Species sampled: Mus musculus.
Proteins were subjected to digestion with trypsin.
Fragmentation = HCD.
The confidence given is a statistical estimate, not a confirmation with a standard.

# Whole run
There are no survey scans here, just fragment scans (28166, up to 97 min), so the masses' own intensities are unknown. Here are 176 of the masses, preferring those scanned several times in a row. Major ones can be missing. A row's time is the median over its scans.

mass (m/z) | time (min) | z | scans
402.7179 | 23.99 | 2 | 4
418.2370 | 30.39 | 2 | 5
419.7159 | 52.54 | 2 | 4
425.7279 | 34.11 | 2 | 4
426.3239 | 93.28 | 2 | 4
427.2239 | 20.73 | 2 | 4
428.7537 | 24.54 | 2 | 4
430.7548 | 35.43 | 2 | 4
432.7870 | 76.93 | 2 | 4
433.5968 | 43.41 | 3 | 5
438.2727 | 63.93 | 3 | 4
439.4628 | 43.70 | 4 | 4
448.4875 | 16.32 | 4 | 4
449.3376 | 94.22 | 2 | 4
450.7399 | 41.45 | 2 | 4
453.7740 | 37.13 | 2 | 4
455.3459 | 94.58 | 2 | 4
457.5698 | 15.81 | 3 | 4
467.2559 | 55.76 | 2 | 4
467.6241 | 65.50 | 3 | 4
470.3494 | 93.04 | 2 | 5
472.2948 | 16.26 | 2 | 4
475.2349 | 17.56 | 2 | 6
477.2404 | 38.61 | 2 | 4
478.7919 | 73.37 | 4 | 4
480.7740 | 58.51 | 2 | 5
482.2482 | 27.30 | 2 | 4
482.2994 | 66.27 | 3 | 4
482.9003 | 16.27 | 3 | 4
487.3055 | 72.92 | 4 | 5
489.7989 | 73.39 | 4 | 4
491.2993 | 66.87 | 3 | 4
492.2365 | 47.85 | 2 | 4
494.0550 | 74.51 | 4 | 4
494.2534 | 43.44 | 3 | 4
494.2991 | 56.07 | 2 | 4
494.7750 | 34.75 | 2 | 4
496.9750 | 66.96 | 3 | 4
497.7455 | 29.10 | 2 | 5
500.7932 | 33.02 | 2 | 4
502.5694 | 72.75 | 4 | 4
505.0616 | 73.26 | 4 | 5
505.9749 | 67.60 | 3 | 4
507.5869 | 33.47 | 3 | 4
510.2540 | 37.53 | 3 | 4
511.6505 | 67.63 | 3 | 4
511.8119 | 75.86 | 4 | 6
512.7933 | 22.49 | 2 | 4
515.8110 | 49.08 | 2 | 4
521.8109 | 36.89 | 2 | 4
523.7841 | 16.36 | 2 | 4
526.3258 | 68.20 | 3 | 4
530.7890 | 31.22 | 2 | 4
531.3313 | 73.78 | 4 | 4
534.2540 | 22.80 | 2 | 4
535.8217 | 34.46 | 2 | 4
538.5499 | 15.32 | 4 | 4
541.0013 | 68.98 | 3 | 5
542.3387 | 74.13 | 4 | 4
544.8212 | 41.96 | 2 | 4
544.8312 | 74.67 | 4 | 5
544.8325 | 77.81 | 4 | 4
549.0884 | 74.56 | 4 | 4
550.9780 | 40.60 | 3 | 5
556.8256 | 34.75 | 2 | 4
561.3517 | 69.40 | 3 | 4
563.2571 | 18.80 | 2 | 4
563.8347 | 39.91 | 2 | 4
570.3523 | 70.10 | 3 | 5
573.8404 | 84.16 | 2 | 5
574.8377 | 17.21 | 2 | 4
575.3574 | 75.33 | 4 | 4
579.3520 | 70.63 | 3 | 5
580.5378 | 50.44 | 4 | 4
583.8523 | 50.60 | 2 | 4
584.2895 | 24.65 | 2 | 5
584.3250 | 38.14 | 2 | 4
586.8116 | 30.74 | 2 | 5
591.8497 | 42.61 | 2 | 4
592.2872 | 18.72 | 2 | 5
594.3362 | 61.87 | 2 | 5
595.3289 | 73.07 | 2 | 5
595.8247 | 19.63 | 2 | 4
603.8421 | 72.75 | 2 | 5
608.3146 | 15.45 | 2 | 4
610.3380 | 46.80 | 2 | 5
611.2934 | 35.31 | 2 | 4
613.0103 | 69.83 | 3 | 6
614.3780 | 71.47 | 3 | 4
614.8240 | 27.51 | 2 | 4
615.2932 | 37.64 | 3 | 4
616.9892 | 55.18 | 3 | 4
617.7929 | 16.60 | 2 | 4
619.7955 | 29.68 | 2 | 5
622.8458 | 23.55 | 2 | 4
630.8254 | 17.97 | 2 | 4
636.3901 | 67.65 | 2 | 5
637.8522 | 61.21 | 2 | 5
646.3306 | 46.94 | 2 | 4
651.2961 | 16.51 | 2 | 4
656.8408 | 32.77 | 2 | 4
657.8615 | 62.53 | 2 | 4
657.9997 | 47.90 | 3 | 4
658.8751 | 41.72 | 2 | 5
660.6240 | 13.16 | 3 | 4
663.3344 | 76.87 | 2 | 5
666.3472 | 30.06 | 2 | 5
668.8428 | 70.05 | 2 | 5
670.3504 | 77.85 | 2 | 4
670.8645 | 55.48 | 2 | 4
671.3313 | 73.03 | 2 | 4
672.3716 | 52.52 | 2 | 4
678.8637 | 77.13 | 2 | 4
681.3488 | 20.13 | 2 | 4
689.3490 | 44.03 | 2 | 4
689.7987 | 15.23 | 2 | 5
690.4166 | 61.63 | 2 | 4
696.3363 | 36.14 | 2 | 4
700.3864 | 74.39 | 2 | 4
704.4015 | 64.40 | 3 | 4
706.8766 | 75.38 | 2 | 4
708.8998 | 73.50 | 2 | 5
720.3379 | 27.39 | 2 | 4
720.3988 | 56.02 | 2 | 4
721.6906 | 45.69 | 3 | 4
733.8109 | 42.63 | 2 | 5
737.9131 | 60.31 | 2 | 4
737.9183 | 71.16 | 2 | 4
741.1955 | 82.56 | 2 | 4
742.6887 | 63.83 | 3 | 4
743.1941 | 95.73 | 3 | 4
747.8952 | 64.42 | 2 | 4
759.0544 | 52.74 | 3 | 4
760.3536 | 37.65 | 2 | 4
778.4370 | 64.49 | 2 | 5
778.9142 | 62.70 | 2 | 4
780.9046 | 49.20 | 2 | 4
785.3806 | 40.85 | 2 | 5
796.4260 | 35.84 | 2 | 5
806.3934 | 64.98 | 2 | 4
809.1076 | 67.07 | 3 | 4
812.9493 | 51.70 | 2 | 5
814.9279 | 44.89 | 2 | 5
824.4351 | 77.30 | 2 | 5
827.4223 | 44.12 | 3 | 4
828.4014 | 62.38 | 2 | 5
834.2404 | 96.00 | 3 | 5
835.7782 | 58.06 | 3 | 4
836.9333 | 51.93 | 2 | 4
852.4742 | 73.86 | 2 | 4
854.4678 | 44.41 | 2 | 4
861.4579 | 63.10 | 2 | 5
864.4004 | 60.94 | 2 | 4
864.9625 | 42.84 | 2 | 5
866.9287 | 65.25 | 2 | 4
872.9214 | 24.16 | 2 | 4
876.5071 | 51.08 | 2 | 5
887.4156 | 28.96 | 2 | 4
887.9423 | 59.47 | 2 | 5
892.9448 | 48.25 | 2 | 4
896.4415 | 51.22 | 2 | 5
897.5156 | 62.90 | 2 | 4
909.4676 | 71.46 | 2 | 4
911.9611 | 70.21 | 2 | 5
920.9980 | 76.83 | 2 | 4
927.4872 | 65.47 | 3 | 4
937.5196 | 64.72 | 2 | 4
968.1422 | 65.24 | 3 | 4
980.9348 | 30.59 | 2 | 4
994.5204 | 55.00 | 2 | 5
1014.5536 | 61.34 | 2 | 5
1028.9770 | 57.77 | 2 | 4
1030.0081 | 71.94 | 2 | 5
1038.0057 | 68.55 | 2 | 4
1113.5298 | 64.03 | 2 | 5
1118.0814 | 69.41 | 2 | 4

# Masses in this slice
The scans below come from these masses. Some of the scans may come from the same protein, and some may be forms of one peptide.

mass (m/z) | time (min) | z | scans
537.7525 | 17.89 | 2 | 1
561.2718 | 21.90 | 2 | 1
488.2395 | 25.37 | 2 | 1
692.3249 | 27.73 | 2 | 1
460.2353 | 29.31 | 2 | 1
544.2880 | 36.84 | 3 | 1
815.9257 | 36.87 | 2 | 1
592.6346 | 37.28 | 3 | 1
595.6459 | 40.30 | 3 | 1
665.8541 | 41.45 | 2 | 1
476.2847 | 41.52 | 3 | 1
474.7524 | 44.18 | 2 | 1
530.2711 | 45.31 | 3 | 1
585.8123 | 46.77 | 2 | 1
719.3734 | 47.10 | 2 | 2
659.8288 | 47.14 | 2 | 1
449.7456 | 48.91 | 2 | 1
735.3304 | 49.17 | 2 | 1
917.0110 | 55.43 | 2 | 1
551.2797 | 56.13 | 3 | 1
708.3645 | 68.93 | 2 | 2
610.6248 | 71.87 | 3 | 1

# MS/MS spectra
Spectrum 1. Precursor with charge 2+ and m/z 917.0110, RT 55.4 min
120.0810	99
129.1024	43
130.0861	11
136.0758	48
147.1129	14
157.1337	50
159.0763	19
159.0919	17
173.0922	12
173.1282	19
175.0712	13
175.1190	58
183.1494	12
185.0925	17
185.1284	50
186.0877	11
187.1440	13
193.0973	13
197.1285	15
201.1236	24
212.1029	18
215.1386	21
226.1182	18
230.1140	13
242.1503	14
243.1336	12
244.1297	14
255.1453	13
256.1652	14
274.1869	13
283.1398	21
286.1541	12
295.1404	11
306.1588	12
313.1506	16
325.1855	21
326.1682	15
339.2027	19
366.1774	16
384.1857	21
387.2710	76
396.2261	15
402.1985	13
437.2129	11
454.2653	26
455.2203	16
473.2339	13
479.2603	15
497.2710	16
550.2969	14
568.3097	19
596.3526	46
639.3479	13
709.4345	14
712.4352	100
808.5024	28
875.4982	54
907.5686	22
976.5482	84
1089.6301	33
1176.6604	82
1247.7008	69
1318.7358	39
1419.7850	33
Matched peaks: {"y(1) +R": 175.12, "y(2) +V": 274.19, "y(3) +L": 387.27, "y(6) +PLD": 712.44, "y(7) +Y": 875.50, "y(8) +T": 976.55, "y(9) +L": 1089.63, "y(10) +S": 1176.66, "y(11) +A": 1247.70, "y(12) +A": 1318.74, "y(13) +T": 1419.79, "b(2) +AL": 185.13, "b(3) +A": 256.17, "b(5)-H2O": 396.23, "b(6)-H2O": 497.27, "b(7)-H2O": 568.31, "b(8)-H2O": 639.35, "a(2)": 157.13, "internal-GT": 159.08, "internal-TA": 173.09, "internal-SL-CO": 173.13, "internal-LT-CO": 187.14, "internal-LT-H2O": 197.13, "internal-SL": 201.12, "internal-AGT-H2O": 212.10, "internal-LT": 215.14, "internal-TAA-H2O": 226.12, "internal-AGT": 230.11, "internal-LAG": 242.15, "internal-TAA": 244.13, "internal-PLD": 326.17, "immonium Y": 136.08}
Possible identities:
#1 ALAGTTAASLTYPLDLVR, very high
Source protein: Mitochondrial coenzyme A transporter SLC25A42 (Slc25a42, Q8R0Y8)

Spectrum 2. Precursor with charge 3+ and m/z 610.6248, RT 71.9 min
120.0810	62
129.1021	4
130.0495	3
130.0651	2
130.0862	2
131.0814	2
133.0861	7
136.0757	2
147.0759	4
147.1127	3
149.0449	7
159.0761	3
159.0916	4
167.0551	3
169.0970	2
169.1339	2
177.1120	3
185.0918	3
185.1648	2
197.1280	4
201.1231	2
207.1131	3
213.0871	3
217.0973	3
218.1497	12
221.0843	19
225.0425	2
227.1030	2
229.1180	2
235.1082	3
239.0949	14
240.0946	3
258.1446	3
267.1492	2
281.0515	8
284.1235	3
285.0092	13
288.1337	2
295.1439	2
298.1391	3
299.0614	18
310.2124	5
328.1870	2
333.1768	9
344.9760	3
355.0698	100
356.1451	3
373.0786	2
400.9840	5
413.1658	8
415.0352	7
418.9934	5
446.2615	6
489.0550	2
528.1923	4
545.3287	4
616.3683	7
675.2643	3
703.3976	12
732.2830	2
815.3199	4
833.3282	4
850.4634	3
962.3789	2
Matched peaks: {"y(1) +K": 147.11, "y(2) +A": 218.15, "y(3) +D": 333.18, "y(4) +I": 446.26, "y(5) +V": 545.33, "y(6) +A": 616.37, "y(7) +S": 703.40, "y(8) +F": 850.46, "b(2) +DP": 213.09, "b(3) +A": 284.12, "b(4) +E": 413.17, "b(5) +D": 528.19, "b(6) +F": 675.26, "b(7) +G": 732.28, "b(8) +T": 833.33, "y(1)-H2O": 129.10, "y(1)-NH3": 130.09, "y(2)-NH3": 201.12, "b(8)-H2O": 815.32, "b(9)-H2O": 962.38, "a(2)": 185.09, "internal-SAV": 258.14, "internal-PAE": 298.14, "internal-VID": 328.19, "immonium F": 120.08}
Possible identities:
#1 DPAEDFGTFFSAVIDAK, very high
Source protein: Delta-1-pyrroline-5-carboxylate dehydrogenase, mitochondrial (Aldh4a1, Q8CHT0)

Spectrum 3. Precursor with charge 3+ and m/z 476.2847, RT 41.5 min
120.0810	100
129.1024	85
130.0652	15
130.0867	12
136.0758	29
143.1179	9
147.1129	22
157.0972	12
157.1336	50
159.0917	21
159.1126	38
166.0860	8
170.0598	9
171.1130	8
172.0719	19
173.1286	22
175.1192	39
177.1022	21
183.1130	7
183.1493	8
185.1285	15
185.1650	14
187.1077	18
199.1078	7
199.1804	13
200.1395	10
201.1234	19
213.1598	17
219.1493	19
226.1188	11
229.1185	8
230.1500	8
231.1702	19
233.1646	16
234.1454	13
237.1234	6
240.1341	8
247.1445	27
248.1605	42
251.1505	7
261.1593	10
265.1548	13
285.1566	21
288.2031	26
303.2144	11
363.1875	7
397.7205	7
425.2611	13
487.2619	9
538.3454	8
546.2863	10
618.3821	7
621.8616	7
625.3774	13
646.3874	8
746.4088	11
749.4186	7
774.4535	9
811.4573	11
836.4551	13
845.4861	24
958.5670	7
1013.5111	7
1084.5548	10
Matched peaks: {"y(1) +R": 175.12, "y(2) +K": 303.21, "y(5) +TIE": 646.39, "y(6) +Q": 774.45, "y(7) +A": 845.49, "y(8) +L": 958.57, "y(11)++ +GNL": 621.86, "b(2) +AL": 185.13, "a(2)": 157.13}
Possible identities:
#1 ALGNLLAQTIEKR, high
Source protein: Peroxisomal membrane protein 2 (Pxmp2, Q5D073)

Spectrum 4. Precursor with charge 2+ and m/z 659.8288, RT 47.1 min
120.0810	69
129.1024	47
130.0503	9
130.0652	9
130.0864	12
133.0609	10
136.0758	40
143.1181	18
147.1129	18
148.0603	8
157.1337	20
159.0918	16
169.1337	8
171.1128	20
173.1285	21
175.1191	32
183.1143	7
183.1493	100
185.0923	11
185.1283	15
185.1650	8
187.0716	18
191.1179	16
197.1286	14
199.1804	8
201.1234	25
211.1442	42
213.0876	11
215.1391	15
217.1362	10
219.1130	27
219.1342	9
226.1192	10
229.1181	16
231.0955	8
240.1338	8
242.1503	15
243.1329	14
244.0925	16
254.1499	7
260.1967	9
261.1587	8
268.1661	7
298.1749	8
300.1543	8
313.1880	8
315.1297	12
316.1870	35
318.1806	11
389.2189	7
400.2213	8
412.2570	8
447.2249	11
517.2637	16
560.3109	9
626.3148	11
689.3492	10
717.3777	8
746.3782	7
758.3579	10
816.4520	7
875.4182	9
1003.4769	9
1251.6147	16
Matched peaks: {"y(2) +IS": 219.13, "y(3) +P": 316.19, "b(2) +FA": 219.11, "b(3) +V": 318.18, "b(4) +E": 447.22, "b(5) +L": 560.31, "b(6) +E": 689.35, "b(7) +G": 746.38, "b(8) +E": 875.42, "b(9) +Q": 1003.48, "y(2)-H2O": 201.12, "y(3)-H2O": 298.17, "a(2)": 191.12, "internal-AVE": 300.15, "internal-GEQ": 315.13, "immonium F": 120.08}
Possible identities:
#1 FAVELEGEQPIS, very high
Source protein: Delta-1-pyrroline-5-carboxylate dehydrogenase, mitochondrial (Aldh4a1, Q8CHT0)

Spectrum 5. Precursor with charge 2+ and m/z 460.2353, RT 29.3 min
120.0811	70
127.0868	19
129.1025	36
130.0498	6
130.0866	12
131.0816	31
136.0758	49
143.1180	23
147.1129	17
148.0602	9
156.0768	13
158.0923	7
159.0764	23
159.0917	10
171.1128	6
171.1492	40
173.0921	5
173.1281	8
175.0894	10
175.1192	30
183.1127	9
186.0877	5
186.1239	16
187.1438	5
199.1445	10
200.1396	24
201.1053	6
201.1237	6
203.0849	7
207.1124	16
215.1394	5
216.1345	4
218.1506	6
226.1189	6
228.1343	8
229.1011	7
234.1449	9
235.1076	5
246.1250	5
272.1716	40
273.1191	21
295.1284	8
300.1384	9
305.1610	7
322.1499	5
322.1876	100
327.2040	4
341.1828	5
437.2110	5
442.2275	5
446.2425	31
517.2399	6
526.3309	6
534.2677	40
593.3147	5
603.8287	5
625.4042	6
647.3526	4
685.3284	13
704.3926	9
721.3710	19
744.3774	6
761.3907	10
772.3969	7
Matched peaks: {"y(1) +R": 175.12, "y(2) +F": 322.19, "y(3) +D": 437.21, "y(4) +P": 534.27, "y(5) +I": 647.35, "y(6) +N": 761.39, "b(2) +SA": 159.08, "b(3) +N": 273.12, "y(1)-NH3": 158.09, "y(2)-NH3": 305.16, "y(4)-NH3": 517.24, "a(2)": 131.08, "immonium F": 120.08}
Possible identities:
#1 SANIPDFR, very high
Source protein: UDP-glucuronosyltransferase 3A2 (Ugt3a2, Q8JZZ0)

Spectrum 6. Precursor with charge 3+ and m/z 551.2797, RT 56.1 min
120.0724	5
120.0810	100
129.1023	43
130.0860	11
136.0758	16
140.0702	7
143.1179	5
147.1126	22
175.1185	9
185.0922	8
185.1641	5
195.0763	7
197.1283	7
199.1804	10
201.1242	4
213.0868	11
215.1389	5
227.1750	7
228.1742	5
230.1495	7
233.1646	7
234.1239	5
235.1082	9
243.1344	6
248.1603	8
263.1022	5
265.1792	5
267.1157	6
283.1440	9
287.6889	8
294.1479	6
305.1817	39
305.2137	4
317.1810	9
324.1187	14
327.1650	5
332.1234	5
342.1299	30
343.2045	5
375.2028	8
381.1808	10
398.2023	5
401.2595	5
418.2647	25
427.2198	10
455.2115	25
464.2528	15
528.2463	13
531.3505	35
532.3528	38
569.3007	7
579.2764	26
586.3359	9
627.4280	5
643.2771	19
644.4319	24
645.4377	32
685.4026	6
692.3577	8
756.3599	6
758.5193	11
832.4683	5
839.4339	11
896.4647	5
Matched peaks: {"y(1) +K": 147.11, "y(2) +M(+15.99)": 294.15, "y(3) +S": 381.18, "y(4) +F": 528.25, "y(5) +D": 643.28, "y(6) +L": 756.36, "b(2) +VK": 228.17, "b(6)++": 375.20, "b(7) +F": 896.46, "y(1)-H2O": 129.10, "y(1)-NH3": 130.09, "y(2)-CH4SO": 230.15, "y(3)-CH4SO": 317.18, "y(4)-CH4SO": 464.25, "y(5)-CH4SO": 579.28, "y(6)-CH4SO": 692.36, "y(7)-CH4SO": 839.43, "b(6)-CH4SO": 685.40, "b(7)-CH4SO": 832.47, "immonium F": 120.08}
Possible identities:
#1 VKNFLM(+15.99)FLDFSM(+15.99)K, very high
Source protein: UDP-glucuronosyltransferase 3A2 (Ugt3a2, Q8JZZ0)

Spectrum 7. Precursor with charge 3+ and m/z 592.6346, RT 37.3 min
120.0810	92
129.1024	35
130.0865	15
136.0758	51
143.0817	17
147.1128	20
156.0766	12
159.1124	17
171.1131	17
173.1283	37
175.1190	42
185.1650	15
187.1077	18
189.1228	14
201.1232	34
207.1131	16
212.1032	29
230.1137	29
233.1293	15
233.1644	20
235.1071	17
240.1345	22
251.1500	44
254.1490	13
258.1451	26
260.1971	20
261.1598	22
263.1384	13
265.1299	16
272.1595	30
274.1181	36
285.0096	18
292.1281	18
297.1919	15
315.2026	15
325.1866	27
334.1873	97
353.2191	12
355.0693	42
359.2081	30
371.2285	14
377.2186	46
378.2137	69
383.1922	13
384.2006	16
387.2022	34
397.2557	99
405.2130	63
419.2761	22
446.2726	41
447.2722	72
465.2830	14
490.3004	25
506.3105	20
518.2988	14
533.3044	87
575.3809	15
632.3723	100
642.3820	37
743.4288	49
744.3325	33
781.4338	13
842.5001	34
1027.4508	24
Matched peaks: {"y(1) +R": 175.12, "y(4) +GTL": 446.27, "y(5) +S": 533.30, "y(6) +V": 632.37, "b(3) +FVH": 384.20, "b(7)": 744.33, "b(10)-H2O": 1027.45, "internal-GTL-H2O": 254.15, "internal-GTL": 272.16, "immonium F": 120.08}
Possible identities:
#1 FVHSSADVDSVVSGTLR, high
Source protein: Delta-1-pyrroline-5-carboxylate dehydrogenase, mitochondrial (Aldh4a1, Q8CHT0)

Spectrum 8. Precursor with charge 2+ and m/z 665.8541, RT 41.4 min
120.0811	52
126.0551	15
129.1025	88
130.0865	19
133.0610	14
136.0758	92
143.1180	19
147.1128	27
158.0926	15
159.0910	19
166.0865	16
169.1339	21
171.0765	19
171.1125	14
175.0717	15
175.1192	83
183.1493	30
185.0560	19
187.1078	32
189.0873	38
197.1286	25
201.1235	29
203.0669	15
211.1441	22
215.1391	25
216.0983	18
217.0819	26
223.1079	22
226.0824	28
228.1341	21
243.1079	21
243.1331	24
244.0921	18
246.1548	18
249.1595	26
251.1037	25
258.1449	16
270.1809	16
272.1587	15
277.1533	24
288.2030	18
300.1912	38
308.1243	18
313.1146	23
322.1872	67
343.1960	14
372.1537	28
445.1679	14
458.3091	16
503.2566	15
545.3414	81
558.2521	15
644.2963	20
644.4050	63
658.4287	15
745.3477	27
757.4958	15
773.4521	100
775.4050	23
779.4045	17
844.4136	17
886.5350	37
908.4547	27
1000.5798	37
Matched peaks: {"y(1) +R": 175.12, "y(2) +L": 288.20, "y(4) +GL": 458.31, "y(5) +S": 545.34, "y(6) +V": 644.41, "y(7) +E": 773.45, "y(8) +L": 886.54, "y(9) +N": 1000.58, "b(2) +DS": 203.07, "b(4) +QN": 445.17, "b(5) +L": 558.25, "y(1)-NH3": 158.09, "b(2)-H2O": 185.06, "b(3)-H2O": 313.11, "a(2)": 175.07, "internal-SGL": 258.14}
Possible identities:
#1 DSQNLEVSGLLR, very high
Source protein: Peroxisomal membrane protein 2 (Pxmp2, Q5D073)

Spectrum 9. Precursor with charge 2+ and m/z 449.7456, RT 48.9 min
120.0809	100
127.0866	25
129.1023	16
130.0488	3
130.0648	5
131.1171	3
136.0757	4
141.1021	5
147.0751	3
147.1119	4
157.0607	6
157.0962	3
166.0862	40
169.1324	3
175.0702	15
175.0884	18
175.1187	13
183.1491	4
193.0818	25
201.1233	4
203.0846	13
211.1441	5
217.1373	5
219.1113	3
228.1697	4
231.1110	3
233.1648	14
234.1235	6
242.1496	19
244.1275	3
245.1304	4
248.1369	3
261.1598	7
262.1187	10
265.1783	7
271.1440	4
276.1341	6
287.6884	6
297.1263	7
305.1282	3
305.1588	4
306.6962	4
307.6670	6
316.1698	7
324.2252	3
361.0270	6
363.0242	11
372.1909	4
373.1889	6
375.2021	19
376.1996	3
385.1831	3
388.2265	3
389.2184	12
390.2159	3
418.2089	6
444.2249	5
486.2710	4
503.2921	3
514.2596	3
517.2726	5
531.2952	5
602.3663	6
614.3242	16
Matched peaks: -
Possible identities: not identified

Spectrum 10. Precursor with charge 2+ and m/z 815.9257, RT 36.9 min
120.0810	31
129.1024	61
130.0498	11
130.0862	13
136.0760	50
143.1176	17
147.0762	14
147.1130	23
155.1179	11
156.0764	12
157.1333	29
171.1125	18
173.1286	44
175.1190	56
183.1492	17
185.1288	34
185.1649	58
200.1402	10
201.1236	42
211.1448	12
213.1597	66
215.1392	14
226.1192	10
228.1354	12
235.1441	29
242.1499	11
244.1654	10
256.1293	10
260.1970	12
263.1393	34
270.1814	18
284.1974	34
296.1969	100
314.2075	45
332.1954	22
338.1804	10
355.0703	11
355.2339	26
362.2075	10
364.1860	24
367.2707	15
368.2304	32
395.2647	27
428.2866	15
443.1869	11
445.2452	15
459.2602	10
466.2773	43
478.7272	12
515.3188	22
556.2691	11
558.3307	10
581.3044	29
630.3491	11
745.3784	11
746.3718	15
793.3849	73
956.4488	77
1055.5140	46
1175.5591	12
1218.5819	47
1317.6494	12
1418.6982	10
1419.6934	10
Matched peaks: {"y(1) +R": 175.12, "y(2) +Y": 338.18, "y(3) +K": 466.28, "y(4) +D": 581.30, "y(6) +PD": 793.38, "y(7) +Y": 956.45, "y(7)++": 478.73, "y(8) +V": 1055.51, "y(9) +Y": 1218.58, "y(10) +V": 1317.65, "y(11) +T": 1418.70, "b(2) +VL": 213.16, "b(3) +T": 314.21, "b(3)-H2O": 296.20, "b(4)-H2O": 395.26, "b(5)-H2O": 558.33, "a(2)": 185.16, "internal-TV-CO": 173.13, "internal-TV": 201.12, "internal-LT": 215.14, "internal-VY-CO": 235.14, "internal-VY": 263.14, "internal-VYV": 362.21, "internal-TVY": 364.19, "immonium Y": 136.08, "y(11) 13C": 1419.69}
Possible identities:
#1 VLTVYVYPDDKYR, very high
Source protein: Delta-1-pyrroline-5-carboxylate dehydrogenase, mitochondrial (Aldh4a1, Q8CHT0)

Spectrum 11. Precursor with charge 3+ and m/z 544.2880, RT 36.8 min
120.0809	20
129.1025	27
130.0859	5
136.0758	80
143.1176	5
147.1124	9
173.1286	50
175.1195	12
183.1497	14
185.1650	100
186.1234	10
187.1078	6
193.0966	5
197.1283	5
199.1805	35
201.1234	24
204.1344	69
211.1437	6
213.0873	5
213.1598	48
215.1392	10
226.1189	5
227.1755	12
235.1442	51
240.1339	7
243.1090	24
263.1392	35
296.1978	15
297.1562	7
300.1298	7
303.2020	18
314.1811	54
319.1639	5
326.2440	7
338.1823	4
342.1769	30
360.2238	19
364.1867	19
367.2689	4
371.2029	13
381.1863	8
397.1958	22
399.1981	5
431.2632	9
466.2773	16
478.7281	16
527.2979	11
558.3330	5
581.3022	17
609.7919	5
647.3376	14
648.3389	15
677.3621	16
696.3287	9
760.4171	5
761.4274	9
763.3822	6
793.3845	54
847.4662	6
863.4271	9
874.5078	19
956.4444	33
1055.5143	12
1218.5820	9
Same neutral mass as scan 10, at another charge and at about the same time. Recurring here: scan 10's y(2), y(3), y(4), y(6), y(7), y(7)++, y(8) and y(9).
Matched peaks: {"y(1) +R": 175.12, "y(2) +Y": 338.18, "y(3) +K": 466.28, "y(4) +D": 581.30, "y(5) +D": 696.33, "y(6) +P": 793.38, "y(6)++": 397.20, "y(7) +Y": 956.44, "y(7)++": 478.73, "y(8) +V": 1055.51, "y(9) +Y": 1218.58, "y(9)++": 609.79, "b(2) +VL": 213.16, "b(11)++": 647.34, "b(3)-H2O": 296.20, "b(5)-H2O": 558.33, "a(2)": 185.17, "internal-TVY": 364.19, "immonium Y": 136.08}
Possible identities:
#1 VLTVYVYPDDKYR, very high
Source protein: Delta-1-pyrroline-5-carboxylate dehydrogenase, mitochondrial (Aldh4a1, Q8CHT0)

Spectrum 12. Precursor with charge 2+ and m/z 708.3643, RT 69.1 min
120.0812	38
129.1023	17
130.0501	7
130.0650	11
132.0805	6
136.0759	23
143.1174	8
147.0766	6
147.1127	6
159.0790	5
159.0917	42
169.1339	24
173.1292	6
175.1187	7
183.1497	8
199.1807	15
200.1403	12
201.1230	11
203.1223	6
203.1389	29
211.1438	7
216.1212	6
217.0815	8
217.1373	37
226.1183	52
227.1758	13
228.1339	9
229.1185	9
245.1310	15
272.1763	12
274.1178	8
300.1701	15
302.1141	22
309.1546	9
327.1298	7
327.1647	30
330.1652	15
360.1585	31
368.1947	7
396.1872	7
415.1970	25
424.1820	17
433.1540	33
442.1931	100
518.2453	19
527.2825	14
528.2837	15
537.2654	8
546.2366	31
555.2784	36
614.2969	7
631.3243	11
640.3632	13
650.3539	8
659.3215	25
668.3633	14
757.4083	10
Matched peaks: {"y(2) +LA": 203.14, "y(7)": 757.41, "b(2) +IM": 245.13, "b(3) +D": 360.16, "b(4) +W": 546.24, "b(5) +L": 659.32, "a(2)": 217.14, "a(4)": 518.25, "a(5)": 631.32, "internal-PQT-H2O": 309.15, "internal-PQT": 327.16, "internal-TDL": 330.17, "internal-DWL": 415.20, "internal-MDW": 433.15, "internal-PQTD": 442.19, "internal-PQTDL": 555.28, "internal-PQTDLL": 668.36, "immonium W": 159.09}
Possible identities:
#1 IMDWLPQTDLLA, moderate
Source protein: UDP-glucuronosyltransferase 3A2 (Ugt3a2, Q8JZZ0), if the peptide is right

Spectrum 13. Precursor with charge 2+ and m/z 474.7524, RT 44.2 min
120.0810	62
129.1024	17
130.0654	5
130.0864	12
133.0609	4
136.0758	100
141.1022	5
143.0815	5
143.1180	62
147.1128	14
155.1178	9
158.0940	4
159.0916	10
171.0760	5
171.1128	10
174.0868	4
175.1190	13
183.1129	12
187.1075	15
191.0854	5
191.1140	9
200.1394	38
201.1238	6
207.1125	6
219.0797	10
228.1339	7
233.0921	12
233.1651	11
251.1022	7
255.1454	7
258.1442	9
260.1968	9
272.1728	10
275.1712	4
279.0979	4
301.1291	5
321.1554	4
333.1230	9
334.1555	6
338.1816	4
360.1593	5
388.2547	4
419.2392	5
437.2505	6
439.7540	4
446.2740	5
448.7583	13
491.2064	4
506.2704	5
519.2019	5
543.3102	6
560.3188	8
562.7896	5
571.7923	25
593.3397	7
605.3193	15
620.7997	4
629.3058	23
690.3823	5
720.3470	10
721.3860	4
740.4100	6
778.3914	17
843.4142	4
Matched peaks: {"y(1) +K": 147.11, "y(2) +L": 260.20, "y(3) +W": 446.27, "y(4) +N": 560.32, "y(6) +SM": 778.39, "b(2) +GL": 171.11, "b(3) +S": 258.14, "y(1)-H2O": 129.10, "y(1)-NH3": 130.09, "a(2)": 143.12, "internal-SMN": 333.12, "internal-SMNW": 519.20, "immonium W": 159.09}
Possible identities:
#1 GLSMNWLK, very high
Source protein: Mitochondrial coenzyme A transporter SLC25A42 (Slc25a42, Q8R0Y8)

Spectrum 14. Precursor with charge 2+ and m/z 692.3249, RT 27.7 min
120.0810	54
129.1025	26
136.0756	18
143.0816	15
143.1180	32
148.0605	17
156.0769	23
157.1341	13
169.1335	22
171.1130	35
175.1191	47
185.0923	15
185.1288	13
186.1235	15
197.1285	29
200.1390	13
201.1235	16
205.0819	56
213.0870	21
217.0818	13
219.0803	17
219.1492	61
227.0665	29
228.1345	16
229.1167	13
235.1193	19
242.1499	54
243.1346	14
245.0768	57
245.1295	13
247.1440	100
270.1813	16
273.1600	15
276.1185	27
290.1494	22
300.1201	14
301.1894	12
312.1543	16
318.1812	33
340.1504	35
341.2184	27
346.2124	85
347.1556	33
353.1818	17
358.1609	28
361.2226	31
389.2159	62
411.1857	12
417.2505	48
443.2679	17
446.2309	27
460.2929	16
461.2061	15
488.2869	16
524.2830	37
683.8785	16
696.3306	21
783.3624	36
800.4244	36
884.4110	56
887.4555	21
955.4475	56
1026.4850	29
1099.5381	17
Matched peaks: {"y(1) +R": 175.12, "y(4) +SVY": 524.28, "y(6) +GD": 696.33, "y(7) +S": 783.36, "y(8) +T": 884.41, "y(9) +A": 955.45, "y(10) +A": 1026.49, "b(2) +ED": 245.08, "b(3) +L": 358.16, "b(2)-H2O": 227.07, "b(3)-H2O": 340.15, "b(4)-H2O": 411.19, "a(2)": 217.08, "immonium Y": 136.08}
Possible identities:
#1 EDLAATSGDSVYR, very high
Source protein: Glutamyl aminopeptidase (Enpep, P16406)

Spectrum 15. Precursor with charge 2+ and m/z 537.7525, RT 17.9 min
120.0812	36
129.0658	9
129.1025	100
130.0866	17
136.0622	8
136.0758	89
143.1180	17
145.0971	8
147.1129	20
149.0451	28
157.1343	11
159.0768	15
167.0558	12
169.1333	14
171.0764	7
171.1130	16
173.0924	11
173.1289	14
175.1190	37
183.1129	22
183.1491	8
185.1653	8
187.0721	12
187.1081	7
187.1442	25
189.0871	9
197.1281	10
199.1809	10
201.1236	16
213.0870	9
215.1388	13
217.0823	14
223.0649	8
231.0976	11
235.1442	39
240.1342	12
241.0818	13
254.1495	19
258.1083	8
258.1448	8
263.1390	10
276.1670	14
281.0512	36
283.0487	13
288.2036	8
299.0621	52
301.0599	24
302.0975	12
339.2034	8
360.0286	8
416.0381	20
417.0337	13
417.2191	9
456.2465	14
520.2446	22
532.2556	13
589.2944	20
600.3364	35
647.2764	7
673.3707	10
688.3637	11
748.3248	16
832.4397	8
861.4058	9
Matched peaks: {"y(1) +K": 147.11, "y(5)": 600.34, "y(1)-H2O": 129.10, "y(1)-NH3": 130.09, "b(2)-H2O": 241.08, "a(2)": 231.10}
Possible identities:
#1 EETDPLQDK, high
Source protein: Protein FAM210A (Fam210a, Q8BGY7)

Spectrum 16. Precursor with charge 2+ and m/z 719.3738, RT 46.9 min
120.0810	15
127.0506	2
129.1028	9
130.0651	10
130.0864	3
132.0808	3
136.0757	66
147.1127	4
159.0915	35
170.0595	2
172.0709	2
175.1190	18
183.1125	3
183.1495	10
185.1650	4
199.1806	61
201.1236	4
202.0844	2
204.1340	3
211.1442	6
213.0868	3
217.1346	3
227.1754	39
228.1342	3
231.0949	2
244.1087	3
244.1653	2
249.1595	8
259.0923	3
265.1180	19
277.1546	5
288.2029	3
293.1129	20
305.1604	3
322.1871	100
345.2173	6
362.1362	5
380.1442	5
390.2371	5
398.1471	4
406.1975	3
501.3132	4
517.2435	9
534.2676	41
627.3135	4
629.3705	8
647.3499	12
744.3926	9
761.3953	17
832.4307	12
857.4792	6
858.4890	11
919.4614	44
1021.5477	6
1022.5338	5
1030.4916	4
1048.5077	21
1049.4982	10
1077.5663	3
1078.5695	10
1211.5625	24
Against scan 5, this peptide measures about 518.28 Da heavier. The peaks in common include scan 5's y(1), y(2), y(4), y(5) and y(6).
Matched peaks: {"y(1) +R": 175.12, "y(2) +F": 322.19, "y(4) +PD": 534.27, "y(5) +I": 647.35, "y(6) +N": 761.40, "y(7) +A": 832.43, "y(8) +S": 919.46, "y(9) +E": 1048.51, "y(10) +Y": 1211.56, "b(2) +LL": 227.18, "b(3) +Y": 390.24, "y(2)-NH3": 305.16, "y(4)-NH3": 517.24, "y(9)-H2O": 1030.49, "a(2)": 199.18, "internal-IP-CO": 183.15, "internal-IP": 211.14, "internal-PD": 213.09, "internal-NI": 228.13, "internal-LY-CO": 249.16, "internal-YE-CO": 265.12, "internal-LY": 277.15, "internal-YE": 293.11, "internal-YES-H2O": 362.14, "internal-YES": 380.14, "internal-LYE": 406.20, "immonium F": 120.08, "immonium Y": 136.08}
Possible identities:
#1 LLYESANIPDFR, very high
Source protein: UDP-glucuronosyltransferase 3A2 (Ugt3a2, Q8JZZ0)
Probably co-isolated: GNWGYLDQAAALR, charge 2, m/z 717.86; its peaks: b(2) 172.07, y(2) 288.20, y(5) 501.31, y(6) 629.37, y(8) 857.48, y(10) 1077.57

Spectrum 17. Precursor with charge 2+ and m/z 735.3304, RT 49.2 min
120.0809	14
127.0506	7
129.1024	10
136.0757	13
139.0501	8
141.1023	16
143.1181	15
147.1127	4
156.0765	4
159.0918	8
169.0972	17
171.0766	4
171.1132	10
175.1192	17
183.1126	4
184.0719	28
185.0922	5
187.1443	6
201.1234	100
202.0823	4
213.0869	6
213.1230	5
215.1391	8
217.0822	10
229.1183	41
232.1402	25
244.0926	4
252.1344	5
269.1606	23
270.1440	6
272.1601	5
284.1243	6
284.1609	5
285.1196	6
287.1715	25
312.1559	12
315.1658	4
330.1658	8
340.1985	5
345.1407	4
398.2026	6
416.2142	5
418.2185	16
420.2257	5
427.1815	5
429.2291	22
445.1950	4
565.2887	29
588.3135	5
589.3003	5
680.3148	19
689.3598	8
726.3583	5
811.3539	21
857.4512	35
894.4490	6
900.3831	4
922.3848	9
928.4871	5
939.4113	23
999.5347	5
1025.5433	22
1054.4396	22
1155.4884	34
Matched peaks: {"y(1) +R": 175.12, "y(2) +G": 232.14, "y(3) +W": 418.22, "y(4) +F": 565.29, "y(5) +D": 680.31, "y(6) +M": 811.35, "y(7) +Q": 939.41, "y(8) +D": 1054.44, "y(9) +T": 1155.49, "b(3) +GSG": 202.08, "b(4) +L": 315.17, "b(5) +T": 416.21, "y(7)-NH3": 922.38, "b(2)-H2O": 127.05, "b(3)-H2O": 184.07, "b(5)-H2O": 398.20, "a(4)": 287.17, "internal-GLT": 272.16, "internal-LTD-H2O": 312.16, "internal-LTD": 330.17, "internal-TDQ": 345.14, "immonium F": 120.08, "immonium W": 159.09}
Possible identities:
#1 GSGLTDQMDFWGR, very high
Source protein: UDP-glucuronosyltransferase 3A2 (Ugt3a2, Q8JZZ0) (or a close relative)

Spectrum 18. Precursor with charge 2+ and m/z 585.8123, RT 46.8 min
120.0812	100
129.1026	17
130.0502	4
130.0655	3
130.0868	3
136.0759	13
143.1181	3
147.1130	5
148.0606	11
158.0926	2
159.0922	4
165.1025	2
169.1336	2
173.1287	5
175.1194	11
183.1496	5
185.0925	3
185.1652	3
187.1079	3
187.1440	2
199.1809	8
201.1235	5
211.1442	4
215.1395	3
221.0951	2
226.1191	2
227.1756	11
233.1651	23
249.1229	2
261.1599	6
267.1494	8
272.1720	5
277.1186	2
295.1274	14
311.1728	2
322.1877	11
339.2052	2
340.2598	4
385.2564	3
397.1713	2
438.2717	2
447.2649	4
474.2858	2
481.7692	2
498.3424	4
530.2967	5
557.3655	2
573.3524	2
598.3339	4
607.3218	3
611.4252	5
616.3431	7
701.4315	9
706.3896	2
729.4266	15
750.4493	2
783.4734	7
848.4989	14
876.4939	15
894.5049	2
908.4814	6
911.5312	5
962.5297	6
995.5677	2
Matched peaks: {"y(1) +E": 148.06, "y(2) +F": 295.13, "b(6)": 616.34, "b(7) +I": 729.43, "b(8) +F": 876.49, "y(1)-H2O": 130.05, "y(2)-H2O": 277.12, "b(6)-H2O": 598.33, "a(7)": 701.43, "a(8)": 848.50, "immonium F": 120.08}
Possible identities:
#1 RISATSIFFE, moderate
Source protein: Serine hydroxymethyltransferase, mitochondrial (Shmt2, Q9CZN7), if the peptide is right

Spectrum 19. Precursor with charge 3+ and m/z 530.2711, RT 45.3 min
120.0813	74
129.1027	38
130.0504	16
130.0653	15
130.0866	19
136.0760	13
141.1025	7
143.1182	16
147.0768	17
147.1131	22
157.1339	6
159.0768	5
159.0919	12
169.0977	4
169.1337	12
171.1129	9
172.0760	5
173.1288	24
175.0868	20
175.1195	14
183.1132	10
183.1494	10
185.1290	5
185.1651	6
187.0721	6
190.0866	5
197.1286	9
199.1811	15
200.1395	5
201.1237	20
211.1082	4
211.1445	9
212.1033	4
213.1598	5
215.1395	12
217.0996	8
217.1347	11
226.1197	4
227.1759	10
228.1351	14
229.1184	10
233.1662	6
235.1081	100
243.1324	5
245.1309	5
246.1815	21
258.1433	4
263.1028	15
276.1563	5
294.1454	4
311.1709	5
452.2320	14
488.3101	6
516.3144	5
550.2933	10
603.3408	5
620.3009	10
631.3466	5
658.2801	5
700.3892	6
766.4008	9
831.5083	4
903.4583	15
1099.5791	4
Matched peaks: {"y(1) +K": 147.11, "y(2) +V": 246.18, "y(4) +LE": 488.31, "y(5) +D": 603.34, "y(6) +Y": 766.40, "y(7) +H": 903.46, "y(7)++": 452.23, "y(9) +PV": 1099.58, "y(9)++": 550.29, "b(2) +DF": 263.10, "y(1)-H2O": 129.10, "y(1)-NH3": 130.09, "a(2)": 235.11, "internal-PV-CO": 169.13, "internal-PV": 197.13, "internal-IN-CO": 200.14, "internal-DL-CO": 201.12, "internal-NP": 212.10, "internal-LE-CO": 215.14, "internal-IN": 228.14, "internal-DL": 229.12, "internal-LE": 243.13, "internal-NPV": 311.17, "immonium F": 120.08, "immonium Y": 136.08}
Possible identities:
#1 DFINPVHYDLEVK, very high
Source protein: Glutamyl aminopeptidase (Enpep, P16406)

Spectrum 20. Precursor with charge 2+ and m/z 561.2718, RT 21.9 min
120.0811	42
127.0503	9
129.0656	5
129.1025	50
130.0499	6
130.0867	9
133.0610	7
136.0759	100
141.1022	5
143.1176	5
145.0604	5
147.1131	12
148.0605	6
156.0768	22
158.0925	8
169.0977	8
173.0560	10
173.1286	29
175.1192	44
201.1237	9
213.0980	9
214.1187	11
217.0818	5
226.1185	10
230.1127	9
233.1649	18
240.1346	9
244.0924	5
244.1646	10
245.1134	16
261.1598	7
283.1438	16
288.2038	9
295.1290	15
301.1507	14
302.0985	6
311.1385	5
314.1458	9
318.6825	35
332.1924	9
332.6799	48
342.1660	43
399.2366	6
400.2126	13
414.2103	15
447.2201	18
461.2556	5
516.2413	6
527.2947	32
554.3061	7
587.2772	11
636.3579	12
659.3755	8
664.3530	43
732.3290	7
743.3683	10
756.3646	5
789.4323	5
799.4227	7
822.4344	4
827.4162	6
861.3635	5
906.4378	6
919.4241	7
Matched peaks: {"y(1) +E": 148.06, "y(2) +F": 295.13, "b(3) +RIE": 399.24, "b(4) +Q": 527.29, "b(5) +H": 664.35, "b(5)++": 332.68, "b(6) +Y": 827.42, "b(6)++": 414.21, "y(1)-H2O": 130.05, "a(5)": 636.36, "a(6)": 799.42, "immonium F": 120.08, "immonium Y": 136.08}
Possible identities:
#1 RIEQHYFE, high
Source protein: Metaxin-2 (Mtx2, O88441)

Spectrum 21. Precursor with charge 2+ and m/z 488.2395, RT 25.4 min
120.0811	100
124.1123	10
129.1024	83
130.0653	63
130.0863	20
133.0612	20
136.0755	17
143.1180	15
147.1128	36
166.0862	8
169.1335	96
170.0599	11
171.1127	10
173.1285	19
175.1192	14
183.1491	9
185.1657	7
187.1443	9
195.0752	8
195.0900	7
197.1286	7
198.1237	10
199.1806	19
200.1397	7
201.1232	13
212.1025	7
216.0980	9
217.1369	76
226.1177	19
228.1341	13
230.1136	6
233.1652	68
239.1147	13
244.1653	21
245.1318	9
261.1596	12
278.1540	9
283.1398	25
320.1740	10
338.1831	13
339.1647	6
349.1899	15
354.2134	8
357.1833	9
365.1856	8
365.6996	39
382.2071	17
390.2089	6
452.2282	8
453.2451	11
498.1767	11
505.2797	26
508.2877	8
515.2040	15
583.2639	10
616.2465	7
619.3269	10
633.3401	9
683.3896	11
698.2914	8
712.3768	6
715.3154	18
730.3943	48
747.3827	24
Matched peaks: {"y(1) +N": 133.06, "y(5)": 515.20, "y(6) +T": 616.25, "y(7) +V": 715.32, "b(2) +LF": 261.16, "b(7)": 712.38, "y(5)-NH3": 498.18, "y(7)-NH3": 698.29, "a(2)": 233.17, "internal-VTH-H2O": 320.17, "internal-VTH": 338.18, "immonium F": 120.08}
Possible identities:
#1 LFVTHGGMN, high
Source protein: UDP-glucuronosyltransferase 3A2 (Ugt3a2, Q8JZZ0) (or a close relative)

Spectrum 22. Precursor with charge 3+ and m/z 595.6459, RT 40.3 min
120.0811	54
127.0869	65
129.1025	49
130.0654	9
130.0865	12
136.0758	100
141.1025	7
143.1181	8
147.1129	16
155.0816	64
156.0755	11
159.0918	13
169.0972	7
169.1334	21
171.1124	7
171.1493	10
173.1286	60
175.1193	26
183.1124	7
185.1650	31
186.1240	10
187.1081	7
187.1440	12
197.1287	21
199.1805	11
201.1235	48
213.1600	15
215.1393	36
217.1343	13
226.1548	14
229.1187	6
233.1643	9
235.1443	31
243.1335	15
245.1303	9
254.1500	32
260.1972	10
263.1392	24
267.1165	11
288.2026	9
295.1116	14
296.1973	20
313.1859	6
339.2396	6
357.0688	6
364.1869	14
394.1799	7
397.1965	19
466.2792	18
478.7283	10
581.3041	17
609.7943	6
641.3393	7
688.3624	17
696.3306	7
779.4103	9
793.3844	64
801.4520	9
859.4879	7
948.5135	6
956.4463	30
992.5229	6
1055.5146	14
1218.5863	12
Against scan 11, the neutral mass is about 154.07 Da heavier. Recurring here: scan 11's y(5), y(6), y(6)++, y(7), y(7)++, y(8), y(9) and y(9)++.
Matched peaks: {"y(1) +R": 175.12, "y(3) +KY": 466.28, "y(4) +D": 581.30, "y(5) +D": 696.33, "y(6) +P": 793.38, "y(6)++": 397.20, "y(7) +Y": 956.45, "y(7)++": 478.73, "y(8) +V": 1055.51, "y(9) +Y": 1218.59, "y(9)++": 609.79, "b(2) +GP": 155.08, "b(3) +V": 254.15, "a(2)": 127.09, "a(3)": 226.15, "internal-TVY": 364.19, "immonium Y": 136.08}
Possible identities:
#1 GPVLTVYVYPDDKYR, very high
Source protein: Delta-1-pyrroline-5-carboxylate dehydrogenase, mitochondrial (Aldh4a1, Q8CHT0)

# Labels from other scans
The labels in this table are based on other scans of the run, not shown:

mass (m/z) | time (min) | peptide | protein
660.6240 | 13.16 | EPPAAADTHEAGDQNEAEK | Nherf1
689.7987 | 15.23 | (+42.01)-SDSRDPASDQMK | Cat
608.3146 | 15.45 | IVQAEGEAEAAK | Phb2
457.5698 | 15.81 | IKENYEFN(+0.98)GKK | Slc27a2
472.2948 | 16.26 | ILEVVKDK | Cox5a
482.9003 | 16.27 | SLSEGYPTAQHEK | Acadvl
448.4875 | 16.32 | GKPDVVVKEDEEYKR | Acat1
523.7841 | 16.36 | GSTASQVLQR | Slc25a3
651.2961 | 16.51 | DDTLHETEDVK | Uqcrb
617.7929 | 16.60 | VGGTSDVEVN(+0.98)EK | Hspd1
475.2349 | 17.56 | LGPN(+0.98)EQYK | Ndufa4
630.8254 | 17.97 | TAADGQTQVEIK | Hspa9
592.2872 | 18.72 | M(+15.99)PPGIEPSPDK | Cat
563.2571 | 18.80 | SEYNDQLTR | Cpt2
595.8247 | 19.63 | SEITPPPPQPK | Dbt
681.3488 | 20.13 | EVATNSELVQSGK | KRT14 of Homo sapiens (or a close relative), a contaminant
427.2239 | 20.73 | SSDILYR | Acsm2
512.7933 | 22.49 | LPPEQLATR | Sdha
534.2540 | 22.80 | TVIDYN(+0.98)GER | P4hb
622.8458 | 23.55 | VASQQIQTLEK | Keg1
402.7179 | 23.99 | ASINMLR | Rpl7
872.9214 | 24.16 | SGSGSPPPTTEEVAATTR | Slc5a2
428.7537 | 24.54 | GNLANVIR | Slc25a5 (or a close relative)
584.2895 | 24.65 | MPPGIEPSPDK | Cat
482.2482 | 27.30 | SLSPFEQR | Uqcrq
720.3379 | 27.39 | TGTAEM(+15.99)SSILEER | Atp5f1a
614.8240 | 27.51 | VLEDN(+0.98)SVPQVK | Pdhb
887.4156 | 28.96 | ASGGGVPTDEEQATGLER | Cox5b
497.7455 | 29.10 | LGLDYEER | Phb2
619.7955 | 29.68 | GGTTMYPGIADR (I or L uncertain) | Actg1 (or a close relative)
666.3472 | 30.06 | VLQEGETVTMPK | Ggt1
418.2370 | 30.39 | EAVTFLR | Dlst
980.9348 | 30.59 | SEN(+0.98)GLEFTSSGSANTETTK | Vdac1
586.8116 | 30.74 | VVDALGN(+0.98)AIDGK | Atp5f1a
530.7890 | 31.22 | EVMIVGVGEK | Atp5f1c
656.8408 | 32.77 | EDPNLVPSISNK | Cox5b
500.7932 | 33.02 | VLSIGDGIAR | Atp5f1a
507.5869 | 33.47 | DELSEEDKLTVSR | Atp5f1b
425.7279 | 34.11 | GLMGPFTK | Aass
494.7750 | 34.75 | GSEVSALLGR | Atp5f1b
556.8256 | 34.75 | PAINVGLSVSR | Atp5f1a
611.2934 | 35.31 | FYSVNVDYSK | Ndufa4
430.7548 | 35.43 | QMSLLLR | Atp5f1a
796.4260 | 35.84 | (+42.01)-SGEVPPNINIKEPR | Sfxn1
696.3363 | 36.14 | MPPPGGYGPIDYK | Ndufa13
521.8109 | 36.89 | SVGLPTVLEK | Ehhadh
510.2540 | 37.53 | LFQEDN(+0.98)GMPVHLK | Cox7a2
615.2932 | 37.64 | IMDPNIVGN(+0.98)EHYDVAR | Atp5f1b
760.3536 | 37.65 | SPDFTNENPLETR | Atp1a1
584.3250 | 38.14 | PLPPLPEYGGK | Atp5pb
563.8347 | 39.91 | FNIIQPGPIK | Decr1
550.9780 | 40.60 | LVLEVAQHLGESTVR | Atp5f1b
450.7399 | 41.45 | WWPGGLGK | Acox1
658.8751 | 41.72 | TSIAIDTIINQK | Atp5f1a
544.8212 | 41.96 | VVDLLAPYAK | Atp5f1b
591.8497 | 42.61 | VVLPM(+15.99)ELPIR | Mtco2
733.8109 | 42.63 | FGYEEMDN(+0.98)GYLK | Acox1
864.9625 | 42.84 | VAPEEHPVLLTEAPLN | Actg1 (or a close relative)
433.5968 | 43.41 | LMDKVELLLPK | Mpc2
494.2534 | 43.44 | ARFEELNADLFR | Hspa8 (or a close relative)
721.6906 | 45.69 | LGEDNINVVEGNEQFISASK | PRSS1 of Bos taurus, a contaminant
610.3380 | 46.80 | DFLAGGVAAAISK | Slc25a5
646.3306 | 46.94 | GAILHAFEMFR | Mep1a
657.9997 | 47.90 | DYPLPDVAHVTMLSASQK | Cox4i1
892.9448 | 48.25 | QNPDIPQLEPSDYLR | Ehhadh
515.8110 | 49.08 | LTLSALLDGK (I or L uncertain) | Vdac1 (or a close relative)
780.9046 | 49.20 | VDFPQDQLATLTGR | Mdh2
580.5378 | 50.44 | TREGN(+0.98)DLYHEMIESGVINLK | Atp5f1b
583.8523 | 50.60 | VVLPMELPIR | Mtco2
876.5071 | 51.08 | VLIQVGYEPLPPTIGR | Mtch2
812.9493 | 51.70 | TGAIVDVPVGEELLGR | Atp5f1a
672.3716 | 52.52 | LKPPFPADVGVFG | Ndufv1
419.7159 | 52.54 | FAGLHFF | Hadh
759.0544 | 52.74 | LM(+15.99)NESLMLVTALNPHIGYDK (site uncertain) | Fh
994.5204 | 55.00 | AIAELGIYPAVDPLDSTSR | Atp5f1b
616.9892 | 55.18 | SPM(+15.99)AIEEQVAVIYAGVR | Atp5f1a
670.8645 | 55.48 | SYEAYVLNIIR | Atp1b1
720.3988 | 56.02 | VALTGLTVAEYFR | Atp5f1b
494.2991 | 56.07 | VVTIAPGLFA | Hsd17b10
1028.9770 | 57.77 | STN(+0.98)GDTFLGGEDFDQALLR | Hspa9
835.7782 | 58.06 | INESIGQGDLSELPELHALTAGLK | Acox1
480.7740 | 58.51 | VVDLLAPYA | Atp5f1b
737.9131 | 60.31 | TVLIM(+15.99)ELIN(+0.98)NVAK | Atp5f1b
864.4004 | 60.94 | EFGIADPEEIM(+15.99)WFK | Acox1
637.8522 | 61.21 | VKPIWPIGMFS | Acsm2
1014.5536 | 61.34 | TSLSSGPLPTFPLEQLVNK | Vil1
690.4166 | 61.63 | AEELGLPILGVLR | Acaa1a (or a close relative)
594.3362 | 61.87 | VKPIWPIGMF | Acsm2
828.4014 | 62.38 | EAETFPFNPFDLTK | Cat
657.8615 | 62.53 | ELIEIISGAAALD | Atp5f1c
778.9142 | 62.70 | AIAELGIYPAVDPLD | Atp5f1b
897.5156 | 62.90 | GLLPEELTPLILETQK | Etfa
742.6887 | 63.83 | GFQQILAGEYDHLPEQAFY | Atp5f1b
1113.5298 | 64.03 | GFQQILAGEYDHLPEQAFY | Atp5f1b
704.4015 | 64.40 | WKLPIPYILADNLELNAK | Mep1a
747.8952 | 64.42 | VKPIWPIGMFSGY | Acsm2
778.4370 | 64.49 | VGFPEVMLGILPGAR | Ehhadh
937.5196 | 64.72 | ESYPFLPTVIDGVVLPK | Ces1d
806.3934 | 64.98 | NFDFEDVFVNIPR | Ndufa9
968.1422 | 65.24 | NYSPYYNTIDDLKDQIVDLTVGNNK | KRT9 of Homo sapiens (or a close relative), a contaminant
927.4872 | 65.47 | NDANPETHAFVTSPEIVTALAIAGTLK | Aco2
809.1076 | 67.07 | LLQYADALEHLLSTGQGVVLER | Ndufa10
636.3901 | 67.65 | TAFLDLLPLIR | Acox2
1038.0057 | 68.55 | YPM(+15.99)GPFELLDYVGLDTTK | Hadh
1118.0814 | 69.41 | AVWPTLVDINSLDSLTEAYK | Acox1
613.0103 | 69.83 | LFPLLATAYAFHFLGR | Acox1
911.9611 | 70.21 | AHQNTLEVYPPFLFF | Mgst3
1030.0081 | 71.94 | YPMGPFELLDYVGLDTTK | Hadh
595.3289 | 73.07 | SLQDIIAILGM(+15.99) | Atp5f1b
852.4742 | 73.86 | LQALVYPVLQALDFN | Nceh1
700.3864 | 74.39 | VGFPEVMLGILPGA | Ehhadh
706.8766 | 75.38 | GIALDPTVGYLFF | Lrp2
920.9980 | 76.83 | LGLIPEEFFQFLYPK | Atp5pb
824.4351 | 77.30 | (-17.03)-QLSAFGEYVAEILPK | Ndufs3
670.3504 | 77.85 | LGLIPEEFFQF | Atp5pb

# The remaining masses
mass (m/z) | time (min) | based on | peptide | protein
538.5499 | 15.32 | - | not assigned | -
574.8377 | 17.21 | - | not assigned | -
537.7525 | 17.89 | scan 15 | EETDPLQDK | Fam210a
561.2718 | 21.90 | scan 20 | RIEQHYFE | Mtx2
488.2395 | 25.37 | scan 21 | LFVTHGGMN | Ugt3a2 (or a close relative)
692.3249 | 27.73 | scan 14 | EDLAATSGDSVYR | Enpep
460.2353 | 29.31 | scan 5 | SANIPDFR | Ugt3a2
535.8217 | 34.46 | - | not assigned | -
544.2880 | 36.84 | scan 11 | VLTVYVYPDDKYR | Aldh4a1
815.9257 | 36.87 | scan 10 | VLTVYVYPDDKYR | Aldh4a1
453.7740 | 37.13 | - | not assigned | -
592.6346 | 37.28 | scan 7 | FVHSSADVDSVVSGTLR | Aldh4a1
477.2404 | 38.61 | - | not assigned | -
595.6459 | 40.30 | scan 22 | GPVLTVYVYPDDKYR | Aldh4a1
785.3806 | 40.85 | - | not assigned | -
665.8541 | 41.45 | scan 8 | DSQNLEVSGLLR | Pxmp2
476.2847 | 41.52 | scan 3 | ALGNLLAQTIEKR | Pxmp2
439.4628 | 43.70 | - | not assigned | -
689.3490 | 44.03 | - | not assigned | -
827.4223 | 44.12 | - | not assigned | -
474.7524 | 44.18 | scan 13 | GLSMNWLK | Slc25a42
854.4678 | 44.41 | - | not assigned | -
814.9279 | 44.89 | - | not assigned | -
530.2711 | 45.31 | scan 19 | DFINPVHYDLEVK | Enpep
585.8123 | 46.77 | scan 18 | RISATSIFFE (uncertain) | Shmt2, if the peptide is right
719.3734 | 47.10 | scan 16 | LLYESANIPDFR | Ugt3a2
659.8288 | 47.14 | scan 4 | FAVELEGEQPIS | Aldh4a1
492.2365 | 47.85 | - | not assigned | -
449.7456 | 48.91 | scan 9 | not assigned | -
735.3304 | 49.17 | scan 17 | GSGLTDQMDFWGR | Ugt3a2 (or a close relative)
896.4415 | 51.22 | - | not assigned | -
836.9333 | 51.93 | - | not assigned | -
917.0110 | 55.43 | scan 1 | ALAGTTAASLTYPLDLVR | Slc25a42
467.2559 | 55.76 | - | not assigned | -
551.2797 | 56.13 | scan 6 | VKNFLM(+15.99)FLDFSM(+15.99)K | Ugt3a2
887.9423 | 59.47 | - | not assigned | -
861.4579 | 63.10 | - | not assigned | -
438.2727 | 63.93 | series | likely a PEG-type polymer or detergent, one of a series with steps of C2H4O | -
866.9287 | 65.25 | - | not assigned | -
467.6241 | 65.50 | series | likely a PEG-type polymer or detergent, one of a series with steps of C2H4O | -
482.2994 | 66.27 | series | likely a PEG-type polymer or detergent, one of a series with steps of C2H4O | -
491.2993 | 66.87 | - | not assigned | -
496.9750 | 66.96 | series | likely a PEG-type polymer or detergent, one of a series with steps of C2H4O | -
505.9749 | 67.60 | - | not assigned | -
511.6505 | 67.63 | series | likely a PEG-type polymer or detergent, one of a series with steps of C2H4O | -
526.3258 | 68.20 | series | likely a PEG-type polymer or detergent, one of a series with steps of C2H4O | -
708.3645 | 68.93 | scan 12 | IMDWLPQTDLLA (uncertain) | Ugt3a2, if the peptide is right
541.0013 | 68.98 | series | likely a PEG-type polymer or detergent, one of a series with steps of C2H4O | -
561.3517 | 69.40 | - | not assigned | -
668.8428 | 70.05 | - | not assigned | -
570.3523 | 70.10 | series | likely a PEG-type polymer or detergent, one of a series with steps of C2H4O | -
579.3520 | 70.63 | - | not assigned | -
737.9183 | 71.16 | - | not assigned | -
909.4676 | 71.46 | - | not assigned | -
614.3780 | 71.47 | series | likely a PEG-type polymer or detergent, one of a series with steps of C2H4O | -
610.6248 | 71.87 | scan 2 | DPAEDFGTFFSAVIDAK | Aldh4a1
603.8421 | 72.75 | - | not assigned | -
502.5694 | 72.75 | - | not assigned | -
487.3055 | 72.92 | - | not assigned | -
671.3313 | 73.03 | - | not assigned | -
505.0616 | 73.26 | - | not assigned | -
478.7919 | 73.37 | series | likely a PEG-type polymer or detergent, one of a series with steps of C2H4O | -
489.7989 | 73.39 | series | likely a PEG-type polymer or detergent, one of a series with steps of C2H4O | -
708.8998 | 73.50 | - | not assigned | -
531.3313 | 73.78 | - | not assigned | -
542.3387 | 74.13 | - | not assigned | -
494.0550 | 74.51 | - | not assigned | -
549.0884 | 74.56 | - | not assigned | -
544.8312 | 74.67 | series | likely a PEG-type polymer or detergent, one of a series with steps of C2H4O | -
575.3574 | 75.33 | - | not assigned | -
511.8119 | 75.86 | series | likely a PEG-type polymer or detergent, one of a series with steps of C2H4O | -
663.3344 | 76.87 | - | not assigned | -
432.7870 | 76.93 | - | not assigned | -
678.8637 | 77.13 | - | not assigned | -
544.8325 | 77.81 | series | likely a PEG-type polymer or detergent, one of a series with steps of C2H4O | -
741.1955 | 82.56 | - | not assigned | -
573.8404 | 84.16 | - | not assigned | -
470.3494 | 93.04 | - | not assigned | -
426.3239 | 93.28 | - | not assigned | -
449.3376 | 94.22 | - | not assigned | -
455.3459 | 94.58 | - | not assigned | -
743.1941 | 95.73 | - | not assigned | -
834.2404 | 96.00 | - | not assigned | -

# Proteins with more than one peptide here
- Scans 1 and 13: 2 peptides of Mitochondrial coenzyme A transporter SLC25A42 (Slc25a42, Q8R0Y8). These scans cover residues 139-156 and 287-294 of its 318 residues.
- Scans 2, 4, 7, 10, 11 and 22: 5 peptides of Delta-1-pyrroline-5-carboxylate dehydrogenase, mitochondrial (Aldh4a1, Q8CHT0). These scans cover residues 175-186, 321-337, 378-394 and 449-463 of its 562 residues.
- Scans 3 and 8: 2 peptides of Peroxisomal membrane protein 2 (Pxmp2, Q5D073). These scans cover residues 46-58 and 61-72 of its 193 residues.
- Scans 5, 6, 16, 17 and 21: 5 peptides of UDP-glucuronosyltransferase 3A2 (Ugt3a2, Q8JZZ0). These scans cover residues 56-67, 188-213 and 365-373 of its 523 residues. 2 of the peptides could also come from a close relative. Scan 12 may belong here too.
- Scans 14 and 19: 2 peptides of Glutamyl aminopeptidase (Enpep, P16406). These scans cover residues 87-99 and 167-179 of its 945 residues.